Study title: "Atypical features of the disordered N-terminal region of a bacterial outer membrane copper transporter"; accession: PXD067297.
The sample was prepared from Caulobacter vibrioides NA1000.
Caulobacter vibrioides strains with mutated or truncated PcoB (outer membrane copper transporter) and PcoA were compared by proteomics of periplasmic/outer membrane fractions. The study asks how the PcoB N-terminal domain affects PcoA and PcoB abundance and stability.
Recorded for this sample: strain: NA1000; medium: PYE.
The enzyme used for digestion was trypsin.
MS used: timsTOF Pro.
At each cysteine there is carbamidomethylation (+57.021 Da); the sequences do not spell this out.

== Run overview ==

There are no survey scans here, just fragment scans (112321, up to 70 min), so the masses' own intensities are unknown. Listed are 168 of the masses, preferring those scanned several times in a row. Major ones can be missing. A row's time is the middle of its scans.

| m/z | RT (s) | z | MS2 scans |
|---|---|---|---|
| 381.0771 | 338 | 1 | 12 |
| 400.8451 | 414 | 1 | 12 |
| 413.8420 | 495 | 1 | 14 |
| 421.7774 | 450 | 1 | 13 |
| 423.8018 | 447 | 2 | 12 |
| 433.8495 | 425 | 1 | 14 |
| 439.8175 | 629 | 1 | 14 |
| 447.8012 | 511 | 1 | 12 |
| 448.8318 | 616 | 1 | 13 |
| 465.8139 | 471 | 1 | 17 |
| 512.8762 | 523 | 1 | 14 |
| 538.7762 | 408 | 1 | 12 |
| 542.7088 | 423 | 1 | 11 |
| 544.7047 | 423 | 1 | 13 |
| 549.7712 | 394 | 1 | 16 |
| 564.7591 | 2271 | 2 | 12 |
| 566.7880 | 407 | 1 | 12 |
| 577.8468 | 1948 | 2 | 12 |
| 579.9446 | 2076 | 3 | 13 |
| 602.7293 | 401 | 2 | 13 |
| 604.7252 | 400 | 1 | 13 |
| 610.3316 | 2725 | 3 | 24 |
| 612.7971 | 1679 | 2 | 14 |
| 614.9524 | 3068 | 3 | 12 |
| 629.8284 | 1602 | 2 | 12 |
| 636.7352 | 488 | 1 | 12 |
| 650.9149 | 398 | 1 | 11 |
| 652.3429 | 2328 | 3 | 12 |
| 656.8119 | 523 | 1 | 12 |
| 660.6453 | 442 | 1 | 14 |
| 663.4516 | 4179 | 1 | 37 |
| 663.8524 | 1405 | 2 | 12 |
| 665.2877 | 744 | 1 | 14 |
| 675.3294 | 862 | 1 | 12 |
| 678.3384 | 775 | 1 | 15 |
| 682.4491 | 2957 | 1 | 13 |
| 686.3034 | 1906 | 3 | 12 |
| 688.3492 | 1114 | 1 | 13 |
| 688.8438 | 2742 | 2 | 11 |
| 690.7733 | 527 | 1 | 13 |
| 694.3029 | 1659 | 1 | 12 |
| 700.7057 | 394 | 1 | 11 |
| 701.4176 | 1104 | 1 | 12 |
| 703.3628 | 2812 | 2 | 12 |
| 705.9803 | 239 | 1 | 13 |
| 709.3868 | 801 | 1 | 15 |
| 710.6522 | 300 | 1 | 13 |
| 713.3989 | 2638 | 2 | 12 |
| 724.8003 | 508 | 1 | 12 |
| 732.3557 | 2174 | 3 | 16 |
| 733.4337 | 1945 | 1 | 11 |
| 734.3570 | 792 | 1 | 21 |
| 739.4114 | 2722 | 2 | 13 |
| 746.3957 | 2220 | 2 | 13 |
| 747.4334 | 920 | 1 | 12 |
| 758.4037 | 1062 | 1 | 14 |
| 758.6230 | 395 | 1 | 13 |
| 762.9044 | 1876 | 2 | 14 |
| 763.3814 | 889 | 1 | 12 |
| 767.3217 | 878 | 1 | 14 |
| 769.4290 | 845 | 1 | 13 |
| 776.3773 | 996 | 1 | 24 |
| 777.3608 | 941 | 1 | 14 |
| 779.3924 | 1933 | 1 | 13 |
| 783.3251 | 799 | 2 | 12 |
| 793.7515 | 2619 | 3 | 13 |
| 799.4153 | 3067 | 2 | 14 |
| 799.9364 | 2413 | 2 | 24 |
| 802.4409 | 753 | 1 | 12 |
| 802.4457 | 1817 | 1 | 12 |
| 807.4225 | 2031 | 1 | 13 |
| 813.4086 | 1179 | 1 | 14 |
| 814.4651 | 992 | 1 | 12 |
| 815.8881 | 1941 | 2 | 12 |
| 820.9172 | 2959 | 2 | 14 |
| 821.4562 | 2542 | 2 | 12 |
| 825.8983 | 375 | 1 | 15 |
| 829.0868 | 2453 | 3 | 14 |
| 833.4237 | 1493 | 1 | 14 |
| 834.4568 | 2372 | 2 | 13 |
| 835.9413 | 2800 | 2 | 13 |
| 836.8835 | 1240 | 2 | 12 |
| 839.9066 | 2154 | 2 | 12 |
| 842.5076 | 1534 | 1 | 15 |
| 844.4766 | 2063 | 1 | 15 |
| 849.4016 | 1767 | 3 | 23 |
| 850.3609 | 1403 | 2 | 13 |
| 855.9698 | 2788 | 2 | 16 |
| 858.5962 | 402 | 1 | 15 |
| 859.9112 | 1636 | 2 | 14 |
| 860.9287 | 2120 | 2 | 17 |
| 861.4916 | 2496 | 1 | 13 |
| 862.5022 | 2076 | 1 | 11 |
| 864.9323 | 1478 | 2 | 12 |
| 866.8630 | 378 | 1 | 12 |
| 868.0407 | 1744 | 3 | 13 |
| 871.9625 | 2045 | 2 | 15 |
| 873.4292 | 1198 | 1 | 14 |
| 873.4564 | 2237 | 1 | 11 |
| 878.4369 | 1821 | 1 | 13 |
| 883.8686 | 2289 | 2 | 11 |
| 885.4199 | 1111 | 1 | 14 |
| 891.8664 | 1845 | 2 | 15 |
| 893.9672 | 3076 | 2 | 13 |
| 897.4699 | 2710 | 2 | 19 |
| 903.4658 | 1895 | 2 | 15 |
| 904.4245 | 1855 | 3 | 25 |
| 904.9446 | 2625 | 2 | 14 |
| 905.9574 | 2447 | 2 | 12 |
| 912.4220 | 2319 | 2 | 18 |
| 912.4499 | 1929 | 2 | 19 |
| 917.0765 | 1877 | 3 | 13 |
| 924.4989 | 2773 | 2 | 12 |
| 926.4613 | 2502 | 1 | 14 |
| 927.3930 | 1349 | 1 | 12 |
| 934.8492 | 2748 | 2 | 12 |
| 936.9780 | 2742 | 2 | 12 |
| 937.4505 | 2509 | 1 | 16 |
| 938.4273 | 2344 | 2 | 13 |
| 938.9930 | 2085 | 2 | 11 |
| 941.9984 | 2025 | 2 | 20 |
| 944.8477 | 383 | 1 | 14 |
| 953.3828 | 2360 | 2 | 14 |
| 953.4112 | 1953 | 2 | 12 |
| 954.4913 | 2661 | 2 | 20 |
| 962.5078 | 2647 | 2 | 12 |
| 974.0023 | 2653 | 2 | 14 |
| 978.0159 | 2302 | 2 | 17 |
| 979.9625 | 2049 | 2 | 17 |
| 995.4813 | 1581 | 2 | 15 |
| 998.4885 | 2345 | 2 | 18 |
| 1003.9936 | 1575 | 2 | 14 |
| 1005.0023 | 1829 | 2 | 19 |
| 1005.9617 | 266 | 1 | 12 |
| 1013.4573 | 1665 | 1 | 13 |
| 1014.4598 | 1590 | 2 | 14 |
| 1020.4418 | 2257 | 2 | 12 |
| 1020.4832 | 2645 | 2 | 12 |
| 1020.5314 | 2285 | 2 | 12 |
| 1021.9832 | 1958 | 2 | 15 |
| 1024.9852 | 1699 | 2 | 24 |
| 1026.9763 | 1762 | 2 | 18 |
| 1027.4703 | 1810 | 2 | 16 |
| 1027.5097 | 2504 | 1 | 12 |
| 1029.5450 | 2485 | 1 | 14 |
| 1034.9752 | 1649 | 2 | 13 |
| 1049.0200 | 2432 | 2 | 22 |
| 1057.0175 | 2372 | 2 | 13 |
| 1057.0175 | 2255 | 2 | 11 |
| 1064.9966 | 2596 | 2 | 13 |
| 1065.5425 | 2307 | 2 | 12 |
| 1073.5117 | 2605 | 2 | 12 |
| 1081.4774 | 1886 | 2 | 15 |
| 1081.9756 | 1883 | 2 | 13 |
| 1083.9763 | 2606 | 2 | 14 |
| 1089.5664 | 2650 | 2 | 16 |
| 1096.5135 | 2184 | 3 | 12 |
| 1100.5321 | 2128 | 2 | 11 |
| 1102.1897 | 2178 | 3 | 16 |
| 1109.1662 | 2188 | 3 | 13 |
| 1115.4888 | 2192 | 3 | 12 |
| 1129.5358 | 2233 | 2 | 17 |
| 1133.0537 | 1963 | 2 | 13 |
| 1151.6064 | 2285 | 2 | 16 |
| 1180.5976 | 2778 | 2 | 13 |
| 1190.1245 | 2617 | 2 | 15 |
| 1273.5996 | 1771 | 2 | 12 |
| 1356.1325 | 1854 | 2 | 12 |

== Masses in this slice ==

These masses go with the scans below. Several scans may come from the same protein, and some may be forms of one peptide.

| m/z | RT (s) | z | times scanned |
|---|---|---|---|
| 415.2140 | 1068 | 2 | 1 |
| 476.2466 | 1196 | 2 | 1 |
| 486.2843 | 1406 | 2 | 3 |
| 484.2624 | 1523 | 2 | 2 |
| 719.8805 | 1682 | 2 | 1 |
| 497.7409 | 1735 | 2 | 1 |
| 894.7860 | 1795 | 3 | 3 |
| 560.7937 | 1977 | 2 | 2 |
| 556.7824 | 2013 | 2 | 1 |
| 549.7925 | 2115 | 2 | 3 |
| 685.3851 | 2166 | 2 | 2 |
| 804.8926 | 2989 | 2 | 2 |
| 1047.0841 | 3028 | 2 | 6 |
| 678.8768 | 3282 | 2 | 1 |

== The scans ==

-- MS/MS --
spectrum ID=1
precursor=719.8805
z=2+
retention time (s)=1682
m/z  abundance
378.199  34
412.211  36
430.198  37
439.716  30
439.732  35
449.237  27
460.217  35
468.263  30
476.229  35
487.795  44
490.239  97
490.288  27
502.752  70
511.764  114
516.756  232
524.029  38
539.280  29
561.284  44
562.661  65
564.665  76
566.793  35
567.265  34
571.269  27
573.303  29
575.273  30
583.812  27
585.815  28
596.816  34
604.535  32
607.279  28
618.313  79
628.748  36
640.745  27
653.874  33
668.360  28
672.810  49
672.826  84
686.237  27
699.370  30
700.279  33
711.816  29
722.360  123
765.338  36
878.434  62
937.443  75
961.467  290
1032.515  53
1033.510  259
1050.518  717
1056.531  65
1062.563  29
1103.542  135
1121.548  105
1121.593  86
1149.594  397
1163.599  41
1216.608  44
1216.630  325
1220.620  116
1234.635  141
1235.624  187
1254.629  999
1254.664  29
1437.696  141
Proposed sequence: AIPTGVDHGTITAVS
Match confidence: tentative, 60%
Competing matches: anything else (tentative, 40%)
Peak assignments:
| m/z | ion |
|---|---|
| 490.288 | y5 |
| 573.303 | b12-H2O++ |
| 607.279 | internal PTGVDH |
| 1056.531 | y11 |
| 1062.563 | b11 |
| 1163.599 | b12 |
| 1216.630 | b13-H2O |
| 1234.635 | b13 |
| 1254.629 | y13 |

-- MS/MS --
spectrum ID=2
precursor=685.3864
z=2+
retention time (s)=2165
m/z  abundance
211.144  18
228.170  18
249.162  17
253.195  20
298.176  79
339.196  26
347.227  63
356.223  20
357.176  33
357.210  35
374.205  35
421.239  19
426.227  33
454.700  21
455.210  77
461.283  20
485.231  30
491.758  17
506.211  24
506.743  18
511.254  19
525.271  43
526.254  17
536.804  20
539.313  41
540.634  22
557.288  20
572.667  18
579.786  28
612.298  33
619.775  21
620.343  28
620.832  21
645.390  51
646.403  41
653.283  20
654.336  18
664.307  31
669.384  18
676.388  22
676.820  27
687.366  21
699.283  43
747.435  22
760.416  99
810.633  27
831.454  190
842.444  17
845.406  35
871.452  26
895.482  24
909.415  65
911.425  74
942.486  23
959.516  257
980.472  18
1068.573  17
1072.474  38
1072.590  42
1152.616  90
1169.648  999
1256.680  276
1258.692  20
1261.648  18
Proposed sequence: ISPLQADGLQSLK
Match confidence: confident, 99%
Peak assignments:
| m/z | ion |
|---|---|
| 211.144 | internal PL |
| 298.176 | b3 |
| 347.227 | y3 |
| 357.176 | internal ADGL |
| 536.804 | y10++ |
| 539.313 | b5 |
| 645.390 | y6 |
| 676.388 | precursor-H2O++ |
| 760.416 | y7 |
| 831.454 | y8 |
| 895.482 | b9 |
| 942.486 | y9-NH3 |
| 959.516 | y9 |
| 1072.590 | y10 |
| 1152.616 | y11-NH3 |
| 1169.648 | y11 |
| 1256.680 | y12 |

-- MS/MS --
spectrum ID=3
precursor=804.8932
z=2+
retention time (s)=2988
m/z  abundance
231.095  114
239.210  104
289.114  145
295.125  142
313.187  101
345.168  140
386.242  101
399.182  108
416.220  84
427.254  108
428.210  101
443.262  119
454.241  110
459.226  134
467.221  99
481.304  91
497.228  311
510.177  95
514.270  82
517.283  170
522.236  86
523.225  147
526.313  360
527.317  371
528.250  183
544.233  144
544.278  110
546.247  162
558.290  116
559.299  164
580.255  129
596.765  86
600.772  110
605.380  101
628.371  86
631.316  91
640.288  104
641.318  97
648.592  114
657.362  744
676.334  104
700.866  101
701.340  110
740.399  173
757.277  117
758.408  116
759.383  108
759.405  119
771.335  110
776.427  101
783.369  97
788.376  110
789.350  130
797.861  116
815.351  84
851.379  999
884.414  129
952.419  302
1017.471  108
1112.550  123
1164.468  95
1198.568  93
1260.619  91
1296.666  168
Proposed sequence: VVDVLMTPAGETTFE
Match confidence: leaning, 80%
Competing matches: anything else (doubtful, 20%)
Peak assignments:
| m/z | ion |
|---|---|
| 295.125 | y2 |
| 427.254 | internal VDVL |
| 459.226 | internal DVLM |
| 497.228 | y4 |
| 526.313 | b5 |
| 657.362 | b6 |
| 740.399 | b7-H2O |
| 758.408 | b7 |
| 851.379 | y8 |
| 952.419 | y9 |
| 1112.550 | b11 |
| 1296.666 | b13-H2O |

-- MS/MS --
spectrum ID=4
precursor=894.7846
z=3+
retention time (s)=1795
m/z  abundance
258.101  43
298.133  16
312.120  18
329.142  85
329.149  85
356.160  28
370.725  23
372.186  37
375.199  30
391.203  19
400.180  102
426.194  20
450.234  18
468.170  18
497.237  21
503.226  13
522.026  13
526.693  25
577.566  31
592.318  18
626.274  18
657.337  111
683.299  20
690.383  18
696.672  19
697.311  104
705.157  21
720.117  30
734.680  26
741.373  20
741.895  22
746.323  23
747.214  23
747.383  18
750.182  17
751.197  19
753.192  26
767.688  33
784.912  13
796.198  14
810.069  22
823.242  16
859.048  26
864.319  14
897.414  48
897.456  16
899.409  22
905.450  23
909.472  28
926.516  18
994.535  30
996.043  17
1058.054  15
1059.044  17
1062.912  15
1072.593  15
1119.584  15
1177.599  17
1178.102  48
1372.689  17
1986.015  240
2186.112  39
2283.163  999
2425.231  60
Proposed sequence: DAAAAPAEPAPAPAPAPPSDDSLADLKR
Match confidence: fairly confident, 90%
Peak assignments:
| m/z | ion |
|---|---|
| 329.149 | b4 |
| 372.186 | a5 |
| 400.180 | b5 |
| 450.234 | internal PAPPS |
| 497.237 | b6 |
| 657.337 | y12++ |
| 697.311 | b8 |
| 741.373 | y14++ |
| 909.472 | y18++ |
| 1058.054 | y21++ |
| 1119.584 | y10 |
| 1177.599 | y24++ |
| 1986.015 | y20 |
| 2186.112 | y22 |
| 2283.163 | y23 |
| 2425.231 | y25 |

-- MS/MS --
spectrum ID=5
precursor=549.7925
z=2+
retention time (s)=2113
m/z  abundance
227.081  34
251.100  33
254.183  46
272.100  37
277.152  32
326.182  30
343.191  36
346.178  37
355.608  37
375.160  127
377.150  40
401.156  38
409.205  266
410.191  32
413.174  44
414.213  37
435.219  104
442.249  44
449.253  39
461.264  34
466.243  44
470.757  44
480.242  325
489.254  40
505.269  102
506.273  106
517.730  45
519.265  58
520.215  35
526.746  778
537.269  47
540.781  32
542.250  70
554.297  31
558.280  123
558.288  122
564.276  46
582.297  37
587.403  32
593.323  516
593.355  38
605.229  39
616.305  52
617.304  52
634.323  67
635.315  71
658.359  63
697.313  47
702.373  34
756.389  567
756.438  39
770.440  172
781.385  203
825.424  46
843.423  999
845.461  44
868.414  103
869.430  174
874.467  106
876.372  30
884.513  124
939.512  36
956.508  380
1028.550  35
Proposed sequence: AAISYIAFDK
Match confidence: confident, 99%
Peak assignments:
| m/z | ion |
|---|---|
| 251.100 | internal SY |
| 277.152 | internal YI |
| 343.191 | b4 |
| 409.205 | y3 |
| 435.219 | internal AISY |
| 480.242 | y4 |
| 505.269 | y9-H2O++ |
| 540.781 | precursor-H2O++ |
| 593.323 | y5 |
| 756.389 | y6 |
| 825.424 | y7-H2O |
| 843.423 | y7 |
| 956.508 | y8 |

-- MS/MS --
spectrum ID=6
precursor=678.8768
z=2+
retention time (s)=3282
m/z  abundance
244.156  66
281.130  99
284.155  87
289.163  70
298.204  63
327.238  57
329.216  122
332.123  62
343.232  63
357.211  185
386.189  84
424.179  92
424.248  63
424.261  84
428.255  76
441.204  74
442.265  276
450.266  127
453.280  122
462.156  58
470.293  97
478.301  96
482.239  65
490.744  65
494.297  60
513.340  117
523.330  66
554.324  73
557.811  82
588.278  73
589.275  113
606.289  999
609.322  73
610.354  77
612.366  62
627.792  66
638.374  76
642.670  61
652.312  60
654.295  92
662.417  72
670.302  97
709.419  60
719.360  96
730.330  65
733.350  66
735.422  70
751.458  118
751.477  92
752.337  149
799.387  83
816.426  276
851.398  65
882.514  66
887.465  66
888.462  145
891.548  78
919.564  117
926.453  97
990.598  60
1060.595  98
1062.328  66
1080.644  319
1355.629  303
Proposed sequence: VSGLLAPIPAASNF
Match confidence: confident, 99%
Peak assignments:
| m/z | ion |
|---|---|
| 329.216 | a4 |
| 357.211 | b4 |
| 470.293 | b5 |
| 523.330 | b6-H2O |
| 588.278 | y6-H2O |
| 606.289 | y6 |
| 719.360 | y7 |
| 751.477 | b8 |
| 799.387 | y8-NH3 |
| 816.426 | y8 |
| 887.465 | y9 |
| 919.564 | b10 |
| 990.598 | b11 |

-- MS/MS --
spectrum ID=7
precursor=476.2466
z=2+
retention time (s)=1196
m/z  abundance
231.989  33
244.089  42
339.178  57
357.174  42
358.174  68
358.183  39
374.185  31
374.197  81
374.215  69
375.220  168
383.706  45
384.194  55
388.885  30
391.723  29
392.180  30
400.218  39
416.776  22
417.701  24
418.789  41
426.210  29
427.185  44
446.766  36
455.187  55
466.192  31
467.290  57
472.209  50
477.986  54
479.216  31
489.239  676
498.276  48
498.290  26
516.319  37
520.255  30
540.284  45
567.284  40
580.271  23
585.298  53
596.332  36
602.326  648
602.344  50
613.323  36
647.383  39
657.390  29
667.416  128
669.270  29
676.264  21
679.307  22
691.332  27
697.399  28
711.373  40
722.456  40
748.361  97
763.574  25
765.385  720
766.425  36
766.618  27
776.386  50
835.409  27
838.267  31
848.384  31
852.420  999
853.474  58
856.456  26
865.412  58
Proposed sequence: VSYIDQAR
Match confidence: confident, 99%
Peak assignments:
| m/z | ion |
|---|---|
| 357.174 | internal IDQ |
| 374.197 | y6-H2O++ |
| 374.215 | y3 |
| 392.180 | internal YID |
| 417.701 | y7-H2O++ |
| 472.209 | y4-NH3 |
| 479.216 | internal SYID |
| 489.239 | y4 |
| 585.298 | y5-NH3 |
| 602.326 | y5 |
| 748.361 | y6-NH3 |
| 765.385 | y6 |
| 852.420 | y7 |

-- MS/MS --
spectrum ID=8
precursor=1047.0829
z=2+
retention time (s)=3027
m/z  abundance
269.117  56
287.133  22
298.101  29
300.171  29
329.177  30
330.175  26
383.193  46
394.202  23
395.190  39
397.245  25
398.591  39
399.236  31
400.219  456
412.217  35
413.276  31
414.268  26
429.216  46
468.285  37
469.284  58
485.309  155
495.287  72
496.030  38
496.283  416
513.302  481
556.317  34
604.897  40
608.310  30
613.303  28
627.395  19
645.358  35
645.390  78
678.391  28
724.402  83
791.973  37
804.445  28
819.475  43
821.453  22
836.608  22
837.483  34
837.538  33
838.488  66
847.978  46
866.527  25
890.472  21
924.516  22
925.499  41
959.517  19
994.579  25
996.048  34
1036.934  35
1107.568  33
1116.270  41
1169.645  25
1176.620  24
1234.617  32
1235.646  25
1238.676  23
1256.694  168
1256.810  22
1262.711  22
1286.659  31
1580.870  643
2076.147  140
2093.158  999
Against scan 2, the neutral mass is about 723.39 Da heavier. Recurring here: that scan's y6, y9, y11 and y12. Moved by the same mass: scan 2's b5 to 1262.711 (b12 here).
Proposed sequence: LTNALPNISPLQADGLQSLK
Match confidence: fairly confident, 90%
Peak assignments:
| m/z | ion |
|---|---|
| 287.133 | internal TNA |
| 329.177 | b3 |
| 383.193 | b4-NH3 |
| 400.219 | b4 |
| 412.217 | internal PNIS |
| 485.309 | a5 |
| 495.287 | b5-H2O |
| 496.283 | b5-NH3 |
| 513.302 | b5 |
| 645.390 | y6 |
| 724.402 | b7 |
| 819.475 | b8-H2O |
| 837.483 | b8 |
| 924.516 | b9 |
| 959.517 | y9 |
| 1169.645 | y11 |
| 1238.676 | y12-H2O |
| 1256.694 | y12 |
| 1262.711 | b12 |
| 1580.870 | y15 |
| 2093.158 | precursor |

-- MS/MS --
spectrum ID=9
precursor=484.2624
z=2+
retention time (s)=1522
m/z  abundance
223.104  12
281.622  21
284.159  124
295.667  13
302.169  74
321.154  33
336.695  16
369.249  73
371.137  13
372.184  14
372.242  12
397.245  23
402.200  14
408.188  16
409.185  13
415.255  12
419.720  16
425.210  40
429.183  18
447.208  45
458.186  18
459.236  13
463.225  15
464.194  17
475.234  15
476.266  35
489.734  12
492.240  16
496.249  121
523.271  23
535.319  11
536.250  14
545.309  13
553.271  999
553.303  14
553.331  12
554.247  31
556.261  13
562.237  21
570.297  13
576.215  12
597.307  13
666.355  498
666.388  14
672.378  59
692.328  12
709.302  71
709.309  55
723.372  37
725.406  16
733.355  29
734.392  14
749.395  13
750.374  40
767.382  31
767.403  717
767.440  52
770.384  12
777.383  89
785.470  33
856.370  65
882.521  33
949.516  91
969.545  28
Proposed sequence: SLTIGASYR
Match confidence: confident, 99%
Peak assignments:
| m/z | ion |
|---|---|
| 284.159 | b3-H2O |
| 302.169 | b3 |
| 321.154 | y2-NH3 |
| 397.245 | b4-H2O |
| 408.188 | y3-NH3 |
| 415.255 | b4 |
| 425.210 | y3 |
| 496.249 | y4 |
| 536.250 | y5-NH3 |
| 553.271 | y5 |
| 666.355 | y6 |
| 749.395 | y7-H2O |
| 750.374 | y7-NH3 |
| 767.403 | y7 |

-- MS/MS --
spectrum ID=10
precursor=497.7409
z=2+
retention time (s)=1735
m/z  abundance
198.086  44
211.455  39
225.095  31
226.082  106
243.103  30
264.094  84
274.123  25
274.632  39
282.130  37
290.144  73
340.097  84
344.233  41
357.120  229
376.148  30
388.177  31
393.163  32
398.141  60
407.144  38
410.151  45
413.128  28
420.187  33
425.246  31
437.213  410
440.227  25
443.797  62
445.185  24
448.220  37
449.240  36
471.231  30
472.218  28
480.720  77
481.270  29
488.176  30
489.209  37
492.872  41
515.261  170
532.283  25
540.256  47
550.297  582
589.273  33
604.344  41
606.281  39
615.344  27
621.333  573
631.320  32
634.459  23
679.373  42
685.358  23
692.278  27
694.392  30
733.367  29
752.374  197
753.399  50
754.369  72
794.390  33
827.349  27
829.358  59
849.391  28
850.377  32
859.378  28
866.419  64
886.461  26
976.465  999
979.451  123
Proposed sequence: QNMALFDR
Match confidence: confident, 99%
Peak assignments:
| m/z | ion |
|---|---|
| 225.095 | b2-H2O |
| 226.082 | b2-NH3 |
| 290.144 | y2 |
| 357.120 | b3-NH3 |
| 420.187 | y3-NH3 |
| 437.213 | y3 |
| 445.185 | b4 |
| 532.283 | y4-H2O |
| 540.256 | b5-H2O |
| 550.297 | y4 |
| 621.333 | y5 |
| 752.374 | y6 |
| 849.391 | y7-NH3 |
| 866.419 | y7 |

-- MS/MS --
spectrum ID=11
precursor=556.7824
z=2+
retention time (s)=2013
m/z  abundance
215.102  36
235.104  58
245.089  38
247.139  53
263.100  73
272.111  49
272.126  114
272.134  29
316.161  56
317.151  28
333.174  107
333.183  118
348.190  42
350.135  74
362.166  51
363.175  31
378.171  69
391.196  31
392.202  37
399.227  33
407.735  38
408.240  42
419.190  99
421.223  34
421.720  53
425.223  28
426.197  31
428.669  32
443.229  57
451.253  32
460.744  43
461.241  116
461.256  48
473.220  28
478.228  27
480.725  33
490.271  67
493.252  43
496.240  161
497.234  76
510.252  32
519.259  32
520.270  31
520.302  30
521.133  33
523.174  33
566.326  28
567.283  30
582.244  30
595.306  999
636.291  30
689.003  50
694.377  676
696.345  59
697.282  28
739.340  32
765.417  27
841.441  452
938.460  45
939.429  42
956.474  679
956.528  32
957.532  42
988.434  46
Proposed sequence: GVDFVVYDAK
Match confidence: confident, 99%
Peak assignments:
| m/z | ion |
|---|---|
| 215.102 | internal VD |
| 235.104 | internal DF-CO |
| 263.100 | internal DF |
| 272.126 | b3 |
| 333.174 | y3 |
| 350.135 | internal YDA |
| 391.196 | a4 |
| 419.190 | b4 |
| 421.223 | y7++ |
| 461.241 | internal VDFV |
| 478.228 | y4-H2O |
| 496.240 | y4 |
| 519.259 | y9-H2O++ |
| 595.306 | y5 |
| 694.377 | y6 |
| 841.441 | y7 |
| 938.460 | y8-H2O |
| 939.429 | y8-NH3 |
| 956.474 | y8 |

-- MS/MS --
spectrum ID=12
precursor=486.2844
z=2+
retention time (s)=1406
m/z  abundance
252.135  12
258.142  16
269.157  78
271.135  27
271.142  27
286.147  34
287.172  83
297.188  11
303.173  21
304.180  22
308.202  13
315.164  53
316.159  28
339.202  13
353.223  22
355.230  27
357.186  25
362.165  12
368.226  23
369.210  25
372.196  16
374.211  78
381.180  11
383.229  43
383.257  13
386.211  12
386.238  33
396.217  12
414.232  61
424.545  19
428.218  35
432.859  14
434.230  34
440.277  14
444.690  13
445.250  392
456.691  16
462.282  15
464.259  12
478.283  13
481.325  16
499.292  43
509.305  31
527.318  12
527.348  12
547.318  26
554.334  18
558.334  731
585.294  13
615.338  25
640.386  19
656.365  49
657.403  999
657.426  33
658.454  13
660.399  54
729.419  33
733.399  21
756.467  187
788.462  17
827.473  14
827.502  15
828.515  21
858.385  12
Proposed sequence: GSAVVLAAGAR
Match confidence: confident, 99%
Peak assignments:
| m/z | ion |
|---|---|
| 258.142 | internal SAV |
| 286.147 | y3-NH3 |
| 287.172 | a4 |
| 303.173 | y3 |
| 315.164 | b4 |
| 355.230 | internal VLAA |
| 357.186 | y4-NH3 |
| 374.211 | y4 |
| 386.238 | a5 |
| 396.217 | b5-H2O |
| 414.232 | b5 |
| 428.218 | y5-NH3 |
| 445.250 | y5 |
| 509.305 | b6-H2O |
| 527.318 | b6 |
| 558.334 | y6 |
| 657.403 | y7 |
| 756.467 | y8 |
| 827.502 | y9 |

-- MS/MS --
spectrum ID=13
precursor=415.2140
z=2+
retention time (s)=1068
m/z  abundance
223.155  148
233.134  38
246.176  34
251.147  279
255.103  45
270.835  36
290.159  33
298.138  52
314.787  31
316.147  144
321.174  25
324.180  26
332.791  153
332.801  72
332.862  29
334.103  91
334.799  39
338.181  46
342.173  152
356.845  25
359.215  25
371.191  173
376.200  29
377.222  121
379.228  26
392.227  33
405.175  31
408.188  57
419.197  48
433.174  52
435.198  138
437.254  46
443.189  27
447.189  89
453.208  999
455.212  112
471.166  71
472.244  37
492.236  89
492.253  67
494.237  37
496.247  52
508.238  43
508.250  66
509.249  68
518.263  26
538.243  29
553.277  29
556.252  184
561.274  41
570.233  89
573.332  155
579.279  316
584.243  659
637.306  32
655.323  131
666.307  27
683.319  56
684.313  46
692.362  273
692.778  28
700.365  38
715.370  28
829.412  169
Proposed sequence: HLSDMVK
Match confidence: confident, 99%
Peak assignments:
| m/z | ion |
|---|---|
| 223.155 | a2 |
| 246.176 | y2 |
| 251.147 | b2 |
| 298.138 | internal LSD-H2O |
| 316.147 | internal LSD |
| 334.103 | internal SDM |
| 338.181 | b3 |
| 377.222 | y3 |
| 433.174 | internal SDMV |
| 435.198 | b4-H2O |
| 447.189 | internal LSDM |
| 453.208 | b4 |
| 492.253 | y4 |
| 556.252 | a5 |
| 561.274 | y5-H2O |
| 579.279 | y5 |
| 584.243 | b5 |
| 655.323 | a6 |
| 683.319 | b6 |
| 692.362 | y6 |

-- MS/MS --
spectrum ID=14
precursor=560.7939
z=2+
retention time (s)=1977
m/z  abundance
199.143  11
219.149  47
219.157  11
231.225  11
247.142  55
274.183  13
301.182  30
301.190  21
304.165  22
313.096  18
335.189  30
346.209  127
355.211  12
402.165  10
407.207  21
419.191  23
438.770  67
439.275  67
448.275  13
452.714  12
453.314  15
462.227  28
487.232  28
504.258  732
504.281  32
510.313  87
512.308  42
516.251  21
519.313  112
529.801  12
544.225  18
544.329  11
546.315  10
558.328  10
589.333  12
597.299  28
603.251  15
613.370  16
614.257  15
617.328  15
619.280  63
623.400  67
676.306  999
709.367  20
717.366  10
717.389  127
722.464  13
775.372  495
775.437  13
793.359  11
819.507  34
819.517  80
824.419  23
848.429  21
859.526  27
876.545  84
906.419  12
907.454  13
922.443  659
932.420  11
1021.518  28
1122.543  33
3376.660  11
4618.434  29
Proposed sequence: VVFVGDPMTR
Match confidence: confident, 99%
Peak assignments:
| m/z | ion |
|---|---|
| 199.143 | b2 |
| 219.149 | internal VF-CO |
| 247.142 | internal VF |
| 304.165 | internal FVG |
| 346.209 | b3 |
| 407.207 | y3 |
| 419.191 | internal FVGD |
| 452.714 | y8-H2O++ |
| 487.232 | y4-NH3 |
| 504.258 | y4 |
| 589.333 | a6 |
| 617.328 | b6 |
| 619.280 | y5 |
| 676.306 | y6 |
| 775.372 | y7 |
| 922.443 | y8 |
| 1021.518 | y9 |

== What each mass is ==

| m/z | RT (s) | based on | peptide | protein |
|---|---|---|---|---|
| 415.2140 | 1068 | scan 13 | HLSDMVK | Methyl-accepting chemotaxis protein (A0A0H3C4X3) |
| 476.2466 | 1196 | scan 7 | VSYIDQAR | uup |
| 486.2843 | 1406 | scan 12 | GSAVVLAAGAR | Long-chain fatty acid transport protein (A0A0H3CA13) |
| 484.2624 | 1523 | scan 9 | SLTIGASYR | Long-chain fatty acid transport protein (A0A0H3CA13) |
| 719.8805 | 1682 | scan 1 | AIPTGVDHGTITAVS (uncertain) | Poly(A) polymerase/tRNA-nucleotidyltransferase (A0A0H3C6S6), if the peptide is right |
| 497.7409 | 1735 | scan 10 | QNMALFDR | Methyl-accepting chemotaxis protein (A0A0H3C4X3) |
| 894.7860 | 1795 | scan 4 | DAAAAPAEPAPAPAPAPPSDDSLADLKR | Methyl-accepting chemotaxis protein (A0A0H3C4X3) |
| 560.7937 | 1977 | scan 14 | VVFVGDPMTR | Poly(A) polymerase/tRNA-nucleotidyltransferase (A0A0H3C6S6) |
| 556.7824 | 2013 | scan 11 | GVDFVVYDAK | Methyl-accepting chemotaxis protein (A0A0H3C4X3) |
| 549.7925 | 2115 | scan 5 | AAISYIAFDK | Long-chain fatty acid transport protein (A0A0H3CA13) |
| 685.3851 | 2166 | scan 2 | ISPLQADGLQSLK | Long-chain fatty acid transport protein (A0A0H3CA13) |
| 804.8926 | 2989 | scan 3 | VVDVLMTPAGETTFE (uncertain) | hydroxymethylpyrimidine kinase (A0A0H3CC24), if the peptide is right |
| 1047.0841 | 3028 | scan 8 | LTNALPNISPLQADGLQSLK | Long-chain fatty acid transport protein (A0A0H3CA13) |
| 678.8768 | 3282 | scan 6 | VSGLLAPIPAASNF | Long-chain fatty acid transport protein (A0A0H3CA13) |

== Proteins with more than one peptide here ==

- Scans 2, 5, 6, 8, 9 and 12: 6 peptides of Long-chain fatty acid transport protein (CCNA_02179, A0A0H3CA13). These scans cover residues 193-212, 231-239, 252-265, 387-396 and 419-429 of its 432 residues.
- Scans 4, 10, 11 and 13: 4 peptides of Methyl-accepting chemotaxis protein (CCNA_00543, A0A0H3C4X3). These scans cover residues 45-51, 53-62, 151-158 and 173-200 of its 216 residues.